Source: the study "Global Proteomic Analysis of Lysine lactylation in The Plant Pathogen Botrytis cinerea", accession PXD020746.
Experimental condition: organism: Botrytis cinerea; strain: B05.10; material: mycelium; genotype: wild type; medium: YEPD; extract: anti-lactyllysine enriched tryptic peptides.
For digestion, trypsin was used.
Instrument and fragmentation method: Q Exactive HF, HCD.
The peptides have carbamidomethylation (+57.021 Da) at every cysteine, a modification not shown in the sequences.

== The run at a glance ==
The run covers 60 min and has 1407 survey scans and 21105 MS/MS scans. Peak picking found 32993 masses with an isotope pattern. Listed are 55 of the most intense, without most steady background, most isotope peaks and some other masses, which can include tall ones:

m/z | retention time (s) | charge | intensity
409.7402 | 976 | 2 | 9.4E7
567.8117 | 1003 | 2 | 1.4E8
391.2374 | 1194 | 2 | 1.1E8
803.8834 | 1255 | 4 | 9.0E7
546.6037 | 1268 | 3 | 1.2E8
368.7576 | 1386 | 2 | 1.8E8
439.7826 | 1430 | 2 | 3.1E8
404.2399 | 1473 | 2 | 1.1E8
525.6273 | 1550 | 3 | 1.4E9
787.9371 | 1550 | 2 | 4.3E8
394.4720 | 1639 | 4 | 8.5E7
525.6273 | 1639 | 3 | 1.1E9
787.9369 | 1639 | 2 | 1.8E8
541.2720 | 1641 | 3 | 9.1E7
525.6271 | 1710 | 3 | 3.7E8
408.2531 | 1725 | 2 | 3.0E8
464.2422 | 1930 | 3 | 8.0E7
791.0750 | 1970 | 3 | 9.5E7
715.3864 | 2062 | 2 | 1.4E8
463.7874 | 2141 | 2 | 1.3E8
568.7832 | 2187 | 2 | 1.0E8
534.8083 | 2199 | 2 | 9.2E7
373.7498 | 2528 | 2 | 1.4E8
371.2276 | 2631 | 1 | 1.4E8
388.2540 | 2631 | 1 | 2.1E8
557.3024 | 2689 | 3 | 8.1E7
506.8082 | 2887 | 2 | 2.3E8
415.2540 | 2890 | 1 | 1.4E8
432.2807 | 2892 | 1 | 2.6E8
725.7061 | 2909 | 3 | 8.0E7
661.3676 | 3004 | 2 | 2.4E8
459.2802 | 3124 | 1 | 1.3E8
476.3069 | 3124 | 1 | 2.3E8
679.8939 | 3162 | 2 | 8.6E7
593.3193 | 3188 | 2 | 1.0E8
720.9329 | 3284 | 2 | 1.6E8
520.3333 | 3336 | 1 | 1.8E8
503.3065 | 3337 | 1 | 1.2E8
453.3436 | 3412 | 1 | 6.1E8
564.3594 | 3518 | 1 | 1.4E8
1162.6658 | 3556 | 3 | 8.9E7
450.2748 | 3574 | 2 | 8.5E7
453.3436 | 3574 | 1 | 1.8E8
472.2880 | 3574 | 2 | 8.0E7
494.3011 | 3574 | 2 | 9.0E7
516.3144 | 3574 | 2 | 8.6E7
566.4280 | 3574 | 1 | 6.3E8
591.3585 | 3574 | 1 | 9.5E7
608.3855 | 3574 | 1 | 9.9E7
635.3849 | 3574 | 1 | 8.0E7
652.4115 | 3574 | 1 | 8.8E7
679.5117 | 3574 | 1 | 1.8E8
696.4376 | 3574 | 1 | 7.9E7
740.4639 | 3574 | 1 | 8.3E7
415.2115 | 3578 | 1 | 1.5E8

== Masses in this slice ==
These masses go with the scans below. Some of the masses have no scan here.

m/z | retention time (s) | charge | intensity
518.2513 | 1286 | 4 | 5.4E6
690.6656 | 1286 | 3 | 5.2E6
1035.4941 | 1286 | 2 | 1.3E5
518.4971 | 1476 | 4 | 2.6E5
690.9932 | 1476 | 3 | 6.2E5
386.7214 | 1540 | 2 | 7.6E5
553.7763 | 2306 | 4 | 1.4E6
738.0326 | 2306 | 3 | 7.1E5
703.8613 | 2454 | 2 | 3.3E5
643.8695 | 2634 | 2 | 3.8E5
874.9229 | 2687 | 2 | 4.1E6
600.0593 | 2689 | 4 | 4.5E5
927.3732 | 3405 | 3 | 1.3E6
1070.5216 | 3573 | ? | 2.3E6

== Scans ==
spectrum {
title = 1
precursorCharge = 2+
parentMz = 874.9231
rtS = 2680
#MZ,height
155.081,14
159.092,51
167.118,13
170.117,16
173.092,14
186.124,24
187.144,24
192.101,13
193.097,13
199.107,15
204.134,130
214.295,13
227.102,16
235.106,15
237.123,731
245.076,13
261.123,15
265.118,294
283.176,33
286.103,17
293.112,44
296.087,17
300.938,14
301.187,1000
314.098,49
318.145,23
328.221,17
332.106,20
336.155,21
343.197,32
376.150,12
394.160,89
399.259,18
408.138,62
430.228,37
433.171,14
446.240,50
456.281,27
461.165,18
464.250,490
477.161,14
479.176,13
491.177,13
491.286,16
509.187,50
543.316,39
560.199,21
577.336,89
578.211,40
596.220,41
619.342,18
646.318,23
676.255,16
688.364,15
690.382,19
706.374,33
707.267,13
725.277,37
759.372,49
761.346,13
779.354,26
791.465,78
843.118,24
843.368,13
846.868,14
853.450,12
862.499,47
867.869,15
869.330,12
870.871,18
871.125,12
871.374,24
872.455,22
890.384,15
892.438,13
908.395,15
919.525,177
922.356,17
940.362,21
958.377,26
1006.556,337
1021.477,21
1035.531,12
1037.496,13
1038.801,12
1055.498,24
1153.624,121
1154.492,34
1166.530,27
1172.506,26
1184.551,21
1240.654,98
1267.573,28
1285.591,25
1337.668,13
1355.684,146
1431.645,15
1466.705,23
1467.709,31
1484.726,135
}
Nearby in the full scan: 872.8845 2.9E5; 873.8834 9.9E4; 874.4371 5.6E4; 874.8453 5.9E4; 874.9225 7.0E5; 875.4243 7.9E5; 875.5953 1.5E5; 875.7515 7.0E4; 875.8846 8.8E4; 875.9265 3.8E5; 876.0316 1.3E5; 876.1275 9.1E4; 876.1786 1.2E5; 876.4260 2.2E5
Marked peaks: y2 at 204.13; y3 at 301.19; y4 at 464.25; y5 at 577.34; y6 at 791.47; y7 at 862.50; y8 at 919.53; y9 at 1006.56; y10 at 1153.62; y11 at 1240.65; y12 at 1355.68; y13 at 1484.73; b2 at 265.12; b3 at 394.16; b4 at 509.19; b5 at 596.22; b9 at 958.38; b10 at 1172.51; b11 at 1285.59; y2-18 at 186.12; y3-18 at 283.18; y4-18 at 446.24; y12-18 at 1337.67; y13-18 at 1466.71; y13-17 at 1467.71; b3-18 at 376.15; b4-18 at 491.18; b5-18 at 578.21; b6-18 at 725.28; b8-18 at 869.33; b9-18 at 940.36; b10-18 at 1154.49; b11-18 at 1267.57; a2 at 237.12; internal-PG at 155.08; internal-SF at 235.11; internal-ED at 245.08; internal-YP at 261.12; internal-YE at 293.11; internal-EDS-18 at 314.10; internal-YPG at 318.15; internal-K[+86.0368]I at 328.22; internal-EDS at 332.11; internal-GAK[+86.0368] at 343.20; internal-AK[+86.0368]I at 399.26; internal-YED at 408.14; internal-SGAK[+86.0368] at 430.23; internal-GAK[+86.0368]I at 456.28; internal-EDSF at 479.18; internal-K[+86.0368]IY at 491.29
Proposed peptide: TYEDSFSGAK[+86.0368]IYPGK
ID confidence: high, 90%

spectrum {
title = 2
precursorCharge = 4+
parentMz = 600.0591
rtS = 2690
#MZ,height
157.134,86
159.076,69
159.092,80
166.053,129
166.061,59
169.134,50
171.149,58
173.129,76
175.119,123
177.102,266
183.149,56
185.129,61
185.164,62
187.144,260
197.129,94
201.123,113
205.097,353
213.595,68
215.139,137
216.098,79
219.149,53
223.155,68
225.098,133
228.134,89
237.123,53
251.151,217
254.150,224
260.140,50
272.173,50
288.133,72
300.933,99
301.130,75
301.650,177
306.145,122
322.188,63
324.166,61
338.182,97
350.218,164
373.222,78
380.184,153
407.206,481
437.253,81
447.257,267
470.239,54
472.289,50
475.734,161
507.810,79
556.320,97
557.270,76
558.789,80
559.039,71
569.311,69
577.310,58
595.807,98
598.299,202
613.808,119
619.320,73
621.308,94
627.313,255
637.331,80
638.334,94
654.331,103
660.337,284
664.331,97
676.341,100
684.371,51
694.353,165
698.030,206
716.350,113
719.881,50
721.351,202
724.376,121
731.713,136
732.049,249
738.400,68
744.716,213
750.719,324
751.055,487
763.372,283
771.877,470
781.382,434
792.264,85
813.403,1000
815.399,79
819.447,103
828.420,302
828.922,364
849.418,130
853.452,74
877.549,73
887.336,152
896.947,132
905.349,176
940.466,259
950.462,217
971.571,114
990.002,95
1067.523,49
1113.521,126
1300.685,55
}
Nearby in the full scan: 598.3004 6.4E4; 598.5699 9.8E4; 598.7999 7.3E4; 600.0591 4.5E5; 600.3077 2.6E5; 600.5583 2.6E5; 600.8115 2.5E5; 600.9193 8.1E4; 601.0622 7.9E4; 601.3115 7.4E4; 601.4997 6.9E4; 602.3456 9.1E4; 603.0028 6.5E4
Marked peaks: y1 at 175.12; y2 at 272.17; y5 at 556.32; y6 at 716.35; y7 at 813.40; y7(2+) at 407.21; y8 at 950.46; y8(2+) at 475.73; y9 at 1113.52; y9(2+) at 557.27; y10(2+) at 613.81; y11(2+) at 664.33; y12(2+) at 721.35; y13(2+) at 771.88; y14(2+) at 828.42; y15(2+) at 896.95; y15(3+) at 598.30; y16(2+) at 940.47; y16(3+) at 627.31; y17(2+) at 990.00; y17(3+) at 660.34; y18(3+) at 698.03; y19(3+) at 731.71; y20(3+) at 750.72; b2 at 205.10; b3 at 306.15; b13(2+) at 724.38; y13-17(2+) at 763.37; b3-18 at 288.13; a2 at 177.10; p-17(4+) at 595.81; internal-GT at 159.08; internal-TL-28 at 187.14; internal-TL-18 at 197.13; internal-TL at 215.14; internal-TN at 216.10; internal-HL-28 at 223.16; internal-SH at 225.10; internal-LN at 228.13; internal-HL at 251.15; internal-YH at 301.13; internal-VSH at 324.17; internal-SHL at 338.18; internal-LVSH at 437.25; y19(3+)+i at 732.05; y20(3+)+i at 751.06; y14(2+)+i at 828.92
Proposed peptide: FGTLVSHLTNTLYHPCGLNPR
ID confidence: very high, 99%

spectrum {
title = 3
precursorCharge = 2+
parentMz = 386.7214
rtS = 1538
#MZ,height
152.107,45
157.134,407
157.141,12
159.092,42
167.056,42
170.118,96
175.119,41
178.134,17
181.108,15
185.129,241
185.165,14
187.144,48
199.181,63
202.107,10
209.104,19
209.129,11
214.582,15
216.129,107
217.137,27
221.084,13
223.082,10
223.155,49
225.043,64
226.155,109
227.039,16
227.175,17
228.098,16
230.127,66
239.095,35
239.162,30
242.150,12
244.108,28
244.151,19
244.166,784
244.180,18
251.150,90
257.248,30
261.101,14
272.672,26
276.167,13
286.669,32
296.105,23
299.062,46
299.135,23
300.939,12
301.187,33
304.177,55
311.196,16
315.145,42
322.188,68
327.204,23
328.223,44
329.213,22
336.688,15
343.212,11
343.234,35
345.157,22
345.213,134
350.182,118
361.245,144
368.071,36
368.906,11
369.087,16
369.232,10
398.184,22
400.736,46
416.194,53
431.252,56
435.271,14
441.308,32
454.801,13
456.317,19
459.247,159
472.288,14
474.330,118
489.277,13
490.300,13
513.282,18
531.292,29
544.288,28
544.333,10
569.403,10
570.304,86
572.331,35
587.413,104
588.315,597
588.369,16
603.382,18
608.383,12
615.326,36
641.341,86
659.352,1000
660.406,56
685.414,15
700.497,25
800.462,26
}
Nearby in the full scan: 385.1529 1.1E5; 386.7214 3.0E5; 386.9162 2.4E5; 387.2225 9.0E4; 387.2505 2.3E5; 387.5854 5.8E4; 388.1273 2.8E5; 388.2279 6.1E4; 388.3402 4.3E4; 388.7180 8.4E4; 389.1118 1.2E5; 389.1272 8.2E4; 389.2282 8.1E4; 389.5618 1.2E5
Marked peaks: none
Proposed peptide: no confident match

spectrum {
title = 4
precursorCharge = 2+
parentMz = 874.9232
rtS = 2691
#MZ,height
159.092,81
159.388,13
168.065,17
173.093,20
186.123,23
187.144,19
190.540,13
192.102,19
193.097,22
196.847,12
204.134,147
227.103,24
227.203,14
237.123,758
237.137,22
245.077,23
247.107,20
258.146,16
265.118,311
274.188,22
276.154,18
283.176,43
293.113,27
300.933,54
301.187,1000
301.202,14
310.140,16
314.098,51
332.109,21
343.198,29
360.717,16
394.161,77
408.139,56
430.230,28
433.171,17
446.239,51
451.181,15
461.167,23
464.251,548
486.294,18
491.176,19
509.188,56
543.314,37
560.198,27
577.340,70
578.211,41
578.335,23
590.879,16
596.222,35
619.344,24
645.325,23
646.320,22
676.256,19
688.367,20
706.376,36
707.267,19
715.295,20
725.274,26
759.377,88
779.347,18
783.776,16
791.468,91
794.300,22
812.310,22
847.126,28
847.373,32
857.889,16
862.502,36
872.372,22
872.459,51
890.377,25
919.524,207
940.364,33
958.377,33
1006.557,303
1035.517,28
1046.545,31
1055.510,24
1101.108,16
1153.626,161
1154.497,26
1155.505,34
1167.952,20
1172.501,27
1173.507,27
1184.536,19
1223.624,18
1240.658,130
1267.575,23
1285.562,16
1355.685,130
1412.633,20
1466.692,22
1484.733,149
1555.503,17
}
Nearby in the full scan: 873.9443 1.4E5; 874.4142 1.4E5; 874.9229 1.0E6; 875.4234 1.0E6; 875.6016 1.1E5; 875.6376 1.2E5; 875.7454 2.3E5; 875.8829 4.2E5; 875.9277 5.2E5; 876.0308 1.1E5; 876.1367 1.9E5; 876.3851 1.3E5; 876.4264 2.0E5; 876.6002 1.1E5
The same precursor as scan 1 and at about the same time. The peaks in common include that scan's y6, y7, y8, y9, y10, y11, y12 and y13.
Marked peaks: y2 at 204.13; y3 at 301.19; y4 at 464.25; y5 at 577.34; y6 at 791.47; y7 at 862.50; y8 at 919.52; y9 at 1006.56; y10 at 1153.63; y11 at 1240.66; y12 at 1355.69; y13 at 1484.73; b2 at 265.12; b3 at 394.16; b4 at 509.19; b5 at 596.22; b9 at 958.38; b10 at 1172.50; y2-18 at 186.12; y3-18 at 283.18; y4-18 at 446.24; y11-17 at 1223.62; b2-18 at 247.11; b4-18 at 491.18; b5-18 at 578.21; b6-18 at 725.27; b7-18 at 812.31; b9-18 at 940.36; b10-18 at 1154.50; b11-18 at 1267.58; a2 at 237.12; internal-ED at 245.08; internal-YE at 293.11; internal-EDS-18 at 314.10; internal-EDS at 332.11; internal-GAK[+86.0368] at 343.20; internal-YED at 408.14; internal-SGAK[+86.0368] at 430.23; b10-18+i at 1155.51; b10+i at 1173.51
Proposed peptide: TYEDSFSGAK[+86.0368]IYPGK
ID confidence: high, 90%

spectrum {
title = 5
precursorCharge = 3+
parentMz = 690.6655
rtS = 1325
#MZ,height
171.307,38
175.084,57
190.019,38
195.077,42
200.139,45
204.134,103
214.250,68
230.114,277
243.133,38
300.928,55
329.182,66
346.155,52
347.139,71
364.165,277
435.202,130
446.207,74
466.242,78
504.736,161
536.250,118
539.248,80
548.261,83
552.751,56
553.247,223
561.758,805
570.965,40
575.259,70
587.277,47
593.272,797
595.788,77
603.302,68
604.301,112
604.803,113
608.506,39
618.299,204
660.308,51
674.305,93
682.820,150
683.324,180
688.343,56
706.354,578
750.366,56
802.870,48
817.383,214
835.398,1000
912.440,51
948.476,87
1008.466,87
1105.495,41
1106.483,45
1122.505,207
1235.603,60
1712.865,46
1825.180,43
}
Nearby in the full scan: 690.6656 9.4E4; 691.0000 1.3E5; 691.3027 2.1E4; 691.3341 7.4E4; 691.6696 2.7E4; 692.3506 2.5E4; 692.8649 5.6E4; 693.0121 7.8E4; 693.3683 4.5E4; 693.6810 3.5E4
Marked peaks: y2 at 204.13; y3 at 364.17; y4 at 435.20; y5 at 536.25; y6 at 593.27; y7 at 706.35; y8 at 835.40; y9 at 948.48; y15(2+) at 802.87; b2 at 230.11; b3 at 329.18; b4 at 466.24; b5 at 603.30; b6 at 750.37; b9 at 1008.47; b9(2+) at 504.74; b10 at 1122.51; b10(2+) at 561.76; b11(2+) at 618.30; b12(2+) at 682.82; y3-18 at 346.16; y3-17 at 347.14; y6-18 at 575.26; y7-18 at 688.34; y8-18 at 817.38; b10-18(2+) at 552.75; b10-17(2+) at 553.25; b12-17(2+) at 674.31; internal-IE at 243.13; b12(2+)+i at 683.32
Proposed peptide: TQVHHFSGNNIELGTACGK
ID confidence: very high, 99%

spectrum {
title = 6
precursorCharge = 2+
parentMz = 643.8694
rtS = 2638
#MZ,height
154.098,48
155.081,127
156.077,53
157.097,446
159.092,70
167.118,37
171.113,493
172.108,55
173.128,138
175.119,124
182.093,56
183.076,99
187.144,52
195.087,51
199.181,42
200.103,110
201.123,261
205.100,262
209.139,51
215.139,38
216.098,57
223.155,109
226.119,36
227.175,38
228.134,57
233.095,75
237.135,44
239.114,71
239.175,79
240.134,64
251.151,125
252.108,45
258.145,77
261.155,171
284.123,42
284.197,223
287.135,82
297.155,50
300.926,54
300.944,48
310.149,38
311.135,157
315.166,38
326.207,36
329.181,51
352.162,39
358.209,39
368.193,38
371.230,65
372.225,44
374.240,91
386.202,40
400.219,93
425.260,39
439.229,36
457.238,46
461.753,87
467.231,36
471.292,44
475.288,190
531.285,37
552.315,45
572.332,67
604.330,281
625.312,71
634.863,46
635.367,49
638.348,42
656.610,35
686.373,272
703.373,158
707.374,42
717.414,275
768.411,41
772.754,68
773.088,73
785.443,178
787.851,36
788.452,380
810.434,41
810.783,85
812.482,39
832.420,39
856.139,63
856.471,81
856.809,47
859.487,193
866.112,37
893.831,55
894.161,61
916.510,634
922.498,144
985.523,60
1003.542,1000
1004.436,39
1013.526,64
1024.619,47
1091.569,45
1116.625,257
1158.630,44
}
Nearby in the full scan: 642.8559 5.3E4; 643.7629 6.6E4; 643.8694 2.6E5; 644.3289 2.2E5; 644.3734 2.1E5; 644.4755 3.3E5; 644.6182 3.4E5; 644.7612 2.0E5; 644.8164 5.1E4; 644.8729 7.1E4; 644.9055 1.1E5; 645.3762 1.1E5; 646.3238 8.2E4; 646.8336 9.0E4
Marked peaks: y2 at 261.16; y3 at 374.24; y4 at 475.29; y5 at 604.33; y6 at 717.41; y7 at 788.45; y8 at 859.49; y9 at 916.51; y10 at 1003.54; y11 at 1116.63; b2 at 171.11; b3 at 284.20; b4 at 371.23; y10-18 at 985.52; b7-18 at 552.32; p-18(2+) at 634.86; internal-LS-28 at 173.13; internal-TL-28 at 187.14; internal-IL-28 at 199.18; internal-GAA at 200.10; internal-LS at 201.12; internal-TL at 215.14; internal-SGA at 216.10; internal-IL at 227.18; internal-LN at 228.13; internal-LSG-18 at 240.13; internal-LSG at 258.15; internal-SGAA at 287.14; internal-TLN at 329.18; p-18(2+)+i at 635.37
Proposed peptide: GILSGAAIETLNK
ID confidence: very high, 99%

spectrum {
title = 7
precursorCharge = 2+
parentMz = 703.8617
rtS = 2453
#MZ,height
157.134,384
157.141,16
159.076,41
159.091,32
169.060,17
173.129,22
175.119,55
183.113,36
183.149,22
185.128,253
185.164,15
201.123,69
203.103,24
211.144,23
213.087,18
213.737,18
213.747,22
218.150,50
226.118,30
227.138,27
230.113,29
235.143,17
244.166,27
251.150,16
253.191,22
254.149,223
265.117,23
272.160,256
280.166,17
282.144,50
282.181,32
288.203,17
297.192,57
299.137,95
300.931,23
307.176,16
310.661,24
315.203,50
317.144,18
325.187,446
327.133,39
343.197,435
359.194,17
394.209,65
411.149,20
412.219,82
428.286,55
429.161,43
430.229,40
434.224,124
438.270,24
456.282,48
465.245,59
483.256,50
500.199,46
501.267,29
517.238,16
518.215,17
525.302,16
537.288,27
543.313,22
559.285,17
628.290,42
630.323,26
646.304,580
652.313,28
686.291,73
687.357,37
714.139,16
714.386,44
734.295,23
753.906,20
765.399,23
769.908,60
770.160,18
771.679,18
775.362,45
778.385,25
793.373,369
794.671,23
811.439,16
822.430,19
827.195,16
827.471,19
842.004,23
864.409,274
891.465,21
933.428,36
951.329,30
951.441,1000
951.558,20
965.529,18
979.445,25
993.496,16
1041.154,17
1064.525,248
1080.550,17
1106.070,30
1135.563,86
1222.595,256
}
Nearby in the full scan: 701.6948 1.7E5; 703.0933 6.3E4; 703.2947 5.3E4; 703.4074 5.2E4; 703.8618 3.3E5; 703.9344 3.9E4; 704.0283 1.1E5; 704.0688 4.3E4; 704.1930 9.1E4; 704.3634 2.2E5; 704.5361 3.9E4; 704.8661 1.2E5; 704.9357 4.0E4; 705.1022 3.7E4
Marked peaks: y2 at 218.15; y4 at 434.22; y6 at 646.30; y7 at 793.37; y8 at 864.41; y9 at 951.44; y10 at 1064.53; y11 at 1135.56; y12 at 1222.60; b2 at 185.13; b3 at 272.16; b4 at 343.20; b5 at 456.28; b6 at 543.31; y2-17 at 201.12; y6-18 at 628.29; y7-18 at 775.36; y9-18 at 933.43; y11-18(2+) at 559.29; b3-18 at 254.15; b4-18 at 325.19; b5-18 at 438.27; b6-18 at 525.30; a2 at 157.13; a3 at 244.17; a4 at 315.20; a5 at 428.29; internal-SA at 159.08; internal-PD at 213.09; internal-SAIS at 359.19; internal-PDSE at 429.16; internal-PDSEA at 500.20
Proposed peptide: AISAISAFPDSEAK
ID confidence: very high, 99%

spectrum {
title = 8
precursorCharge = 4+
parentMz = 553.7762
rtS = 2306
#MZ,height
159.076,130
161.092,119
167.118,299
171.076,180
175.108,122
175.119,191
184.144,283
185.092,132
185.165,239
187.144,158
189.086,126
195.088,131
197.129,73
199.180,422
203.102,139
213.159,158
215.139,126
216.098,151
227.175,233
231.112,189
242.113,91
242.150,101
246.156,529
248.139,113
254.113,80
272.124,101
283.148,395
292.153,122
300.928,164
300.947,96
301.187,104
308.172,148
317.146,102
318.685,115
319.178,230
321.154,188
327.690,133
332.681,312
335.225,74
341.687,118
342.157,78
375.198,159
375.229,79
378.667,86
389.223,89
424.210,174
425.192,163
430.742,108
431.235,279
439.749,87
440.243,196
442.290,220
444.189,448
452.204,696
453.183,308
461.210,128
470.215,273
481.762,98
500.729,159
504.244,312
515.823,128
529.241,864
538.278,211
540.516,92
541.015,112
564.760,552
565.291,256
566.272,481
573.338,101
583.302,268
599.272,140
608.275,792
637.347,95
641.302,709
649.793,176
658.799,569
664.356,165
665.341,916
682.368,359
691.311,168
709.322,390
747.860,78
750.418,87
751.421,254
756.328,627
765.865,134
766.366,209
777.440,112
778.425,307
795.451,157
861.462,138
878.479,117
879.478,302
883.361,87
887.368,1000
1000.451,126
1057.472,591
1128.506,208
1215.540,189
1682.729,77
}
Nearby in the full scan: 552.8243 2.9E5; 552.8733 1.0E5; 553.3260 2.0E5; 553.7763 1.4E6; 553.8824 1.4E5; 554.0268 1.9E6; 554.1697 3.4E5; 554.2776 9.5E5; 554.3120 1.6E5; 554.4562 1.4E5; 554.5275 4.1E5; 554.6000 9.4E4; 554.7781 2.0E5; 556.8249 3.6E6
Marked peaks: y1 at 175.12; y2 at 246.16; y3 at 375.20; y4 at 504.24; y5 at 641.30; y5(2+) at 321.15; y6 at 756.33; y6(2+) at 378.67; y7 at 887.37; y7(2+) at 444.19; y8 at 1000.45; y8(2+) at 500.73; y9 at 1057.47; y9(2+) at 529.24; y10 at 1128.51; y10(2+) at 564.76; y11 at 1215.54; y11(2+) at 608.28; y12(2+) at 658.80; y13(2+) at 709.32; y14(2+) at 765.87; b4 at 470.22; b5 at 583.30; b5(2+) at 292.15; b6 at 682.37; b6(2+) at 341.69; b7 at 795.45; y11-18(2+) at 599.27; y12-18(2+) at 649.79; b4-18 at 452.20; b5-18 at 565.29; b5-17 at 566.27; b5-18(2+) at 283.15; b6-18 at 664.36; b6-17 at 665.34; b6-18(2+) at 332.68; b7-18 at 777.44; b7-17 at 778.43; b7-18(2+) at 389.22; b8-17 at 879.48; b8-18(2+) at 439.75; b8-17(2+) at 440.24; a2 at 248.14; internal-SA at 159.08; internal-TS-28 at 161.09; internal-TS-18 at 171.08; internal-TT-28 at 175.11; internal-TT-18 at 185.09; internal-IV-28 at 185.17; internal-LT-28 at 187.14; internal-TS at 189.09; internal-GH at 195.09; internal-LT-18 at 197.13; internal-TT at 203.10; internal-IV at 213.16; internal-LT at 215.14; internal-SAG at 216.10; internal-AGI at 242.15; internal-GHI at 308.17; internal-TSAG at 317.15; internal-FGH at 342.16; y14(2+)+i at 766.37
Proposed peptide: QFGHIVLTTSAGIMDHEEAR
ID confidence: very high, 99%

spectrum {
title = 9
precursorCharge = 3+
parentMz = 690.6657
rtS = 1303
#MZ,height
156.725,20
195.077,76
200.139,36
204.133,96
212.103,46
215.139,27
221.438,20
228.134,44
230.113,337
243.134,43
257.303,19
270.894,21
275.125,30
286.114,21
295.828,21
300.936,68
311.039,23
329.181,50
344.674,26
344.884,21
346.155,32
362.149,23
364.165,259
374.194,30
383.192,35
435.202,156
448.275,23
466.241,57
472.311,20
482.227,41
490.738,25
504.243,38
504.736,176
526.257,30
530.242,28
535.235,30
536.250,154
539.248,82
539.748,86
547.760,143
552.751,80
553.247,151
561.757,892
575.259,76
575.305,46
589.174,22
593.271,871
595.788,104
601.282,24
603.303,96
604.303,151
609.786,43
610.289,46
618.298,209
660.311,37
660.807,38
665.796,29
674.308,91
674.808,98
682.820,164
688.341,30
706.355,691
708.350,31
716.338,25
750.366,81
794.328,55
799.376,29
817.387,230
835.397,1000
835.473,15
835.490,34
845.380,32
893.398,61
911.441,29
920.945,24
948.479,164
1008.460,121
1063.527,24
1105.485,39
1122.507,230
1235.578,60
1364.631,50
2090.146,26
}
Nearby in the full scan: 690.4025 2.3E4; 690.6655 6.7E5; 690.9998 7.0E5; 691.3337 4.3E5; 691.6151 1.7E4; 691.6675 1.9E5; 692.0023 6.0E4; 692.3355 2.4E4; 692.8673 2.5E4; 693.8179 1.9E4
Same precursor as scan 5 and at about the same time. Shared peaks include that scan's y2, y3, y4, y5, y6, y7, y8 and y9.
Marked peaks: y2 at 204.13; y3 at 364.17; y4 at 435.20; y5 at 536.25; y6 at 593.27; y7 at 706.36; y8 at 835.40; y9 at 948.48; y13(2+) at 660.81; y17(2+) at 920.95; b2 at 230.11; b3 at 329.18; b4 at 466.24; b5 at 603.30; b6 at 750.37; b9 at 1008.46; b9(2+) at 504.74; b10 at 1122.51; b10(2+) at 561.76; b11(2+) at 618.30; b12 at 1364.63; b12(2+) at 682.82; y3-18 at 346.16; y6-18 at 575.26; y7-18 at 688.34; y7-18(2+) at 344.67; y8-18 at 817.39; b2-18 at 212.10; b10-17 at 1105.49; b10-18(2+) at 552.75; b10-17(2+) at 553.25; b11-17(2+) at 609.79; b12-17(2+) at 674.31; a5 at 575.31; internal-QV-28 at 200.14; internal-IE-28 at 215.14; internal-QV at 228.13; internal-IE at 243.13; internal-HH at 275.13; internal-GNN at 286.11; internal-VHH at 374.19; b11-17(2+)+i at 610.29; b12-17(2+)+i at 674.81
Proposed peptide: TQVHHFSGNNIELGTACGK
ID confidence: very high, 99%

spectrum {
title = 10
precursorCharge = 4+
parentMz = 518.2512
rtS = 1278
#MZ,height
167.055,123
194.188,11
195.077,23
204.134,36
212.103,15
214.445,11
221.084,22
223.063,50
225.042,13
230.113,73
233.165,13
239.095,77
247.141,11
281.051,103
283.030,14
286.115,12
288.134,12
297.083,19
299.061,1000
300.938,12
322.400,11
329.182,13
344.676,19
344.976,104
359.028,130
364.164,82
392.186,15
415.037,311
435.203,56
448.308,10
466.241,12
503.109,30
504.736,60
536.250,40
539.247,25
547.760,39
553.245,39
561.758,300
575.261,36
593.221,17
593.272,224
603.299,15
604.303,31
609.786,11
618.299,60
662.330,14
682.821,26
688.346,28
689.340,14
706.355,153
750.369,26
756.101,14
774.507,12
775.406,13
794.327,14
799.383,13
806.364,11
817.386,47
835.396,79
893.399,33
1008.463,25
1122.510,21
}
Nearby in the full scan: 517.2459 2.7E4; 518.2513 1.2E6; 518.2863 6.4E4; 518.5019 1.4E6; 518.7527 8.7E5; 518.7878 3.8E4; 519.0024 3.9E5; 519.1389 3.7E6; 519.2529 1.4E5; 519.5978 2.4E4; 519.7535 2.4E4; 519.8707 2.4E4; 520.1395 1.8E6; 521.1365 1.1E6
Same neutral mass as scan 9, at another charge and at about the same time. Shared peaks include scan 9's b12(2+), y2, y3, y4, y5, y6, y7 and y8.
Marked peaks: y2 at 204.13; y3 at 364.16; y4 at 435.20; y5 at 536.25; y6 at 593.27; y7 at 706.36; y8 at 835.40; b2 at 230.11; b3 at 329.18; b4 at 466.24; b5 at 603.30; b6 at 750.37; b9 at 1008.46; b9(2+) at 504.74; b10 at 1122.51; b10(2+) at 561.76; b11(2+) at 618.30; b12(2+) at 682.82; y6-18 at 575.26; y6-18(2+) at 288.13; y7-18 at 688.35; y7-18(2+) at 344.68; y8-18 at 817.39; b2-18 at 212.10; b10-17(2+) at 553.25; b11-17(2+) at 609.79; internal-GNN at 286.12
Proposed peptide: TQVHHFSGNNIELGTACGK
ID confidence: very high, 99%

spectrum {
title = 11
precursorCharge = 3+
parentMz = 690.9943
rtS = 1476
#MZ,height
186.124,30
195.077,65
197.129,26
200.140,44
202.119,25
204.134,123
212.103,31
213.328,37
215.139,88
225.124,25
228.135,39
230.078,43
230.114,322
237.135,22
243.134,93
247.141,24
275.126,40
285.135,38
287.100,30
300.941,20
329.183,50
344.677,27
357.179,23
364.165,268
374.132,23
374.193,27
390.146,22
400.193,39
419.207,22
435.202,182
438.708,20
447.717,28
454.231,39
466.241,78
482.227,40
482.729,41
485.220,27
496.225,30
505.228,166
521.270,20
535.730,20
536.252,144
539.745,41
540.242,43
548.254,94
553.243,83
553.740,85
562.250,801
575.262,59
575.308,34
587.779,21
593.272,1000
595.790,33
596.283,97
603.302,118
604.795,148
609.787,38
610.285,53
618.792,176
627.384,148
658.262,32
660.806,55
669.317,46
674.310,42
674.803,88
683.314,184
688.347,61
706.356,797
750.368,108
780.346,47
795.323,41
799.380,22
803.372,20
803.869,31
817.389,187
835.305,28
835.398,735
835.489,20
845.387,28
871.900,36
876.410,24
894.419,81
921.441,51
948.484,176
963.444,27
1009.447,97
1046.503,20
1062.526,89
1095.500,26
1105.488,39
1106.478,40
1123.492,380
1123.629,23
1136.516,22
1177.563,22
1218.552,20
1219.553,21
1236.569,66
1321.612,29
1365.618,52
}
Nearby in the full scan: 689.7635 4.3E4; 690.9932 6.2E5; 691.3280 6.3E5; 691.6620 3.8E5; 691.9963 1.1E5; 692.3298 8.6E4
Relative to scan 10, the neutral mass is about 0.99 Da heavier. Shared peaks include that scan's b6, y2, y3, y4, y5, y6, y7 and y8. Shifted by that mass, divided by the ion's charge: scan 10's b9 to 1009.45, b9(2+) to 505.23, b10 to 1123.49, b10(2+) to 562.25, b11(2+) to 618.79.
Marked peaks: y2 at 204.13; y3 at 364.17; y4 at 435.20; y5 at 536.25; y6 at 593.27; y7 at 706.36; y8 at 835.40; y9 at 948.48; y10 at 1062.53; y11 at 1177.56; y13 at 1321.61; y15(2+) at 803.37; y16(2+) at 871.90; y17(2+) at 921.44; b2 at 230.11; b3 at 329.18; b4 at 466.24; b5 at 603.30; b6 at 750.37; b7(2+) at 419.21; b8 at 894.42; b8(2+) at 447.72; b9 at 1009.45; b9(2+) at 505.23; b10 at 1123.49; b10(2+) at 562.25; b11 at 1236.57; b11(2+) at 618.79; b12 at 1365.62; b12(2+) at 683.31; y2-18 at 186.12; y6-18 at 575.26; y7-18 at 688.35; y7-18(2+) at 344.68; y8-18 at 817.39; b2-18 at 212.10; b8-18 at 876.41; b8-18(2+) at 438.71; b9-18(2+) at 496.23; b10-18 at 1105.49; b10-18(2+) at 553.24; b10-17(2+) at 553.74; b11-17 at 1219.55; b11-18(2+) at 609.79; b11-17(2+) at 610.29; b12-18(2+) at 674.31; b12-17(2+) at 674.80; a2 at 202.12; a5 at 575.31; a10 at 1095.50; internal-QV-28 at 200.14; internal-IE-28 at 215.14; internal-IE-18 at 225.12; internal-QV at 228.14; internal-N[+0.9840]N at 230.08; internal-VH at 237.14; internal-IE at 243.13; internal-HH at 275.13; internal-HF at 285.14; internal-GN[+0.9840]N at 287.10; internal-NIE at 357.18; internal-SGN[+0.9840]N at 374.13; internal-VHH at 374.19; internal-GTAC at 390.15; y15(2+)+i at 803.87
Proposed peptide: TQVHHFSGN[+0.9840]NIELGTACGK
ID confidence: very high, 99%

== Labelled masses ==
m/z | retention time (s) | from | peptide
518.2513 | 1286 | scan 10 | TQVHHFSGNNIELGTACGK
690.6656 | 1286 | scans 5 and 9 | TQVHHFSGNNIELGTACGK
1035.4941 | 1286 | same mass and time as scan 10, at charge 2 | TQVHHFSGNNIELGTACGK
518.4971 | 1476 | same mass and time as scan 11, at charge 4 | TQVHHFSGN[+0.9840]NIELGTACGK
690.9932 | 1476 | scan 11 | TQVHHFSGN[+0.9840]NIELGTACGK
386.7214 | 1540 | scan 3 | unassigned
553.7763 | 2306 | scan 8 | QFGHIVLTTSAGIMDHEEAR
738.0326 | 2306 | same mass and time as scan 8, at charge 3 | QFGHIVLTTSAGIMDHEEAR
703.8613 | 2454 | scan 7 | AISAISAFPDSEAK
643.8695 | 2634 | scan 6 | GILSGAAIETLNK
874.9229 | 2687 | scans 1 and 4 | TYEDSFSGAK[+86.0368]IYPGK
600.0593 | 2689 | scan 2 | FGTLVSHLTNTLYHPCGLNPR
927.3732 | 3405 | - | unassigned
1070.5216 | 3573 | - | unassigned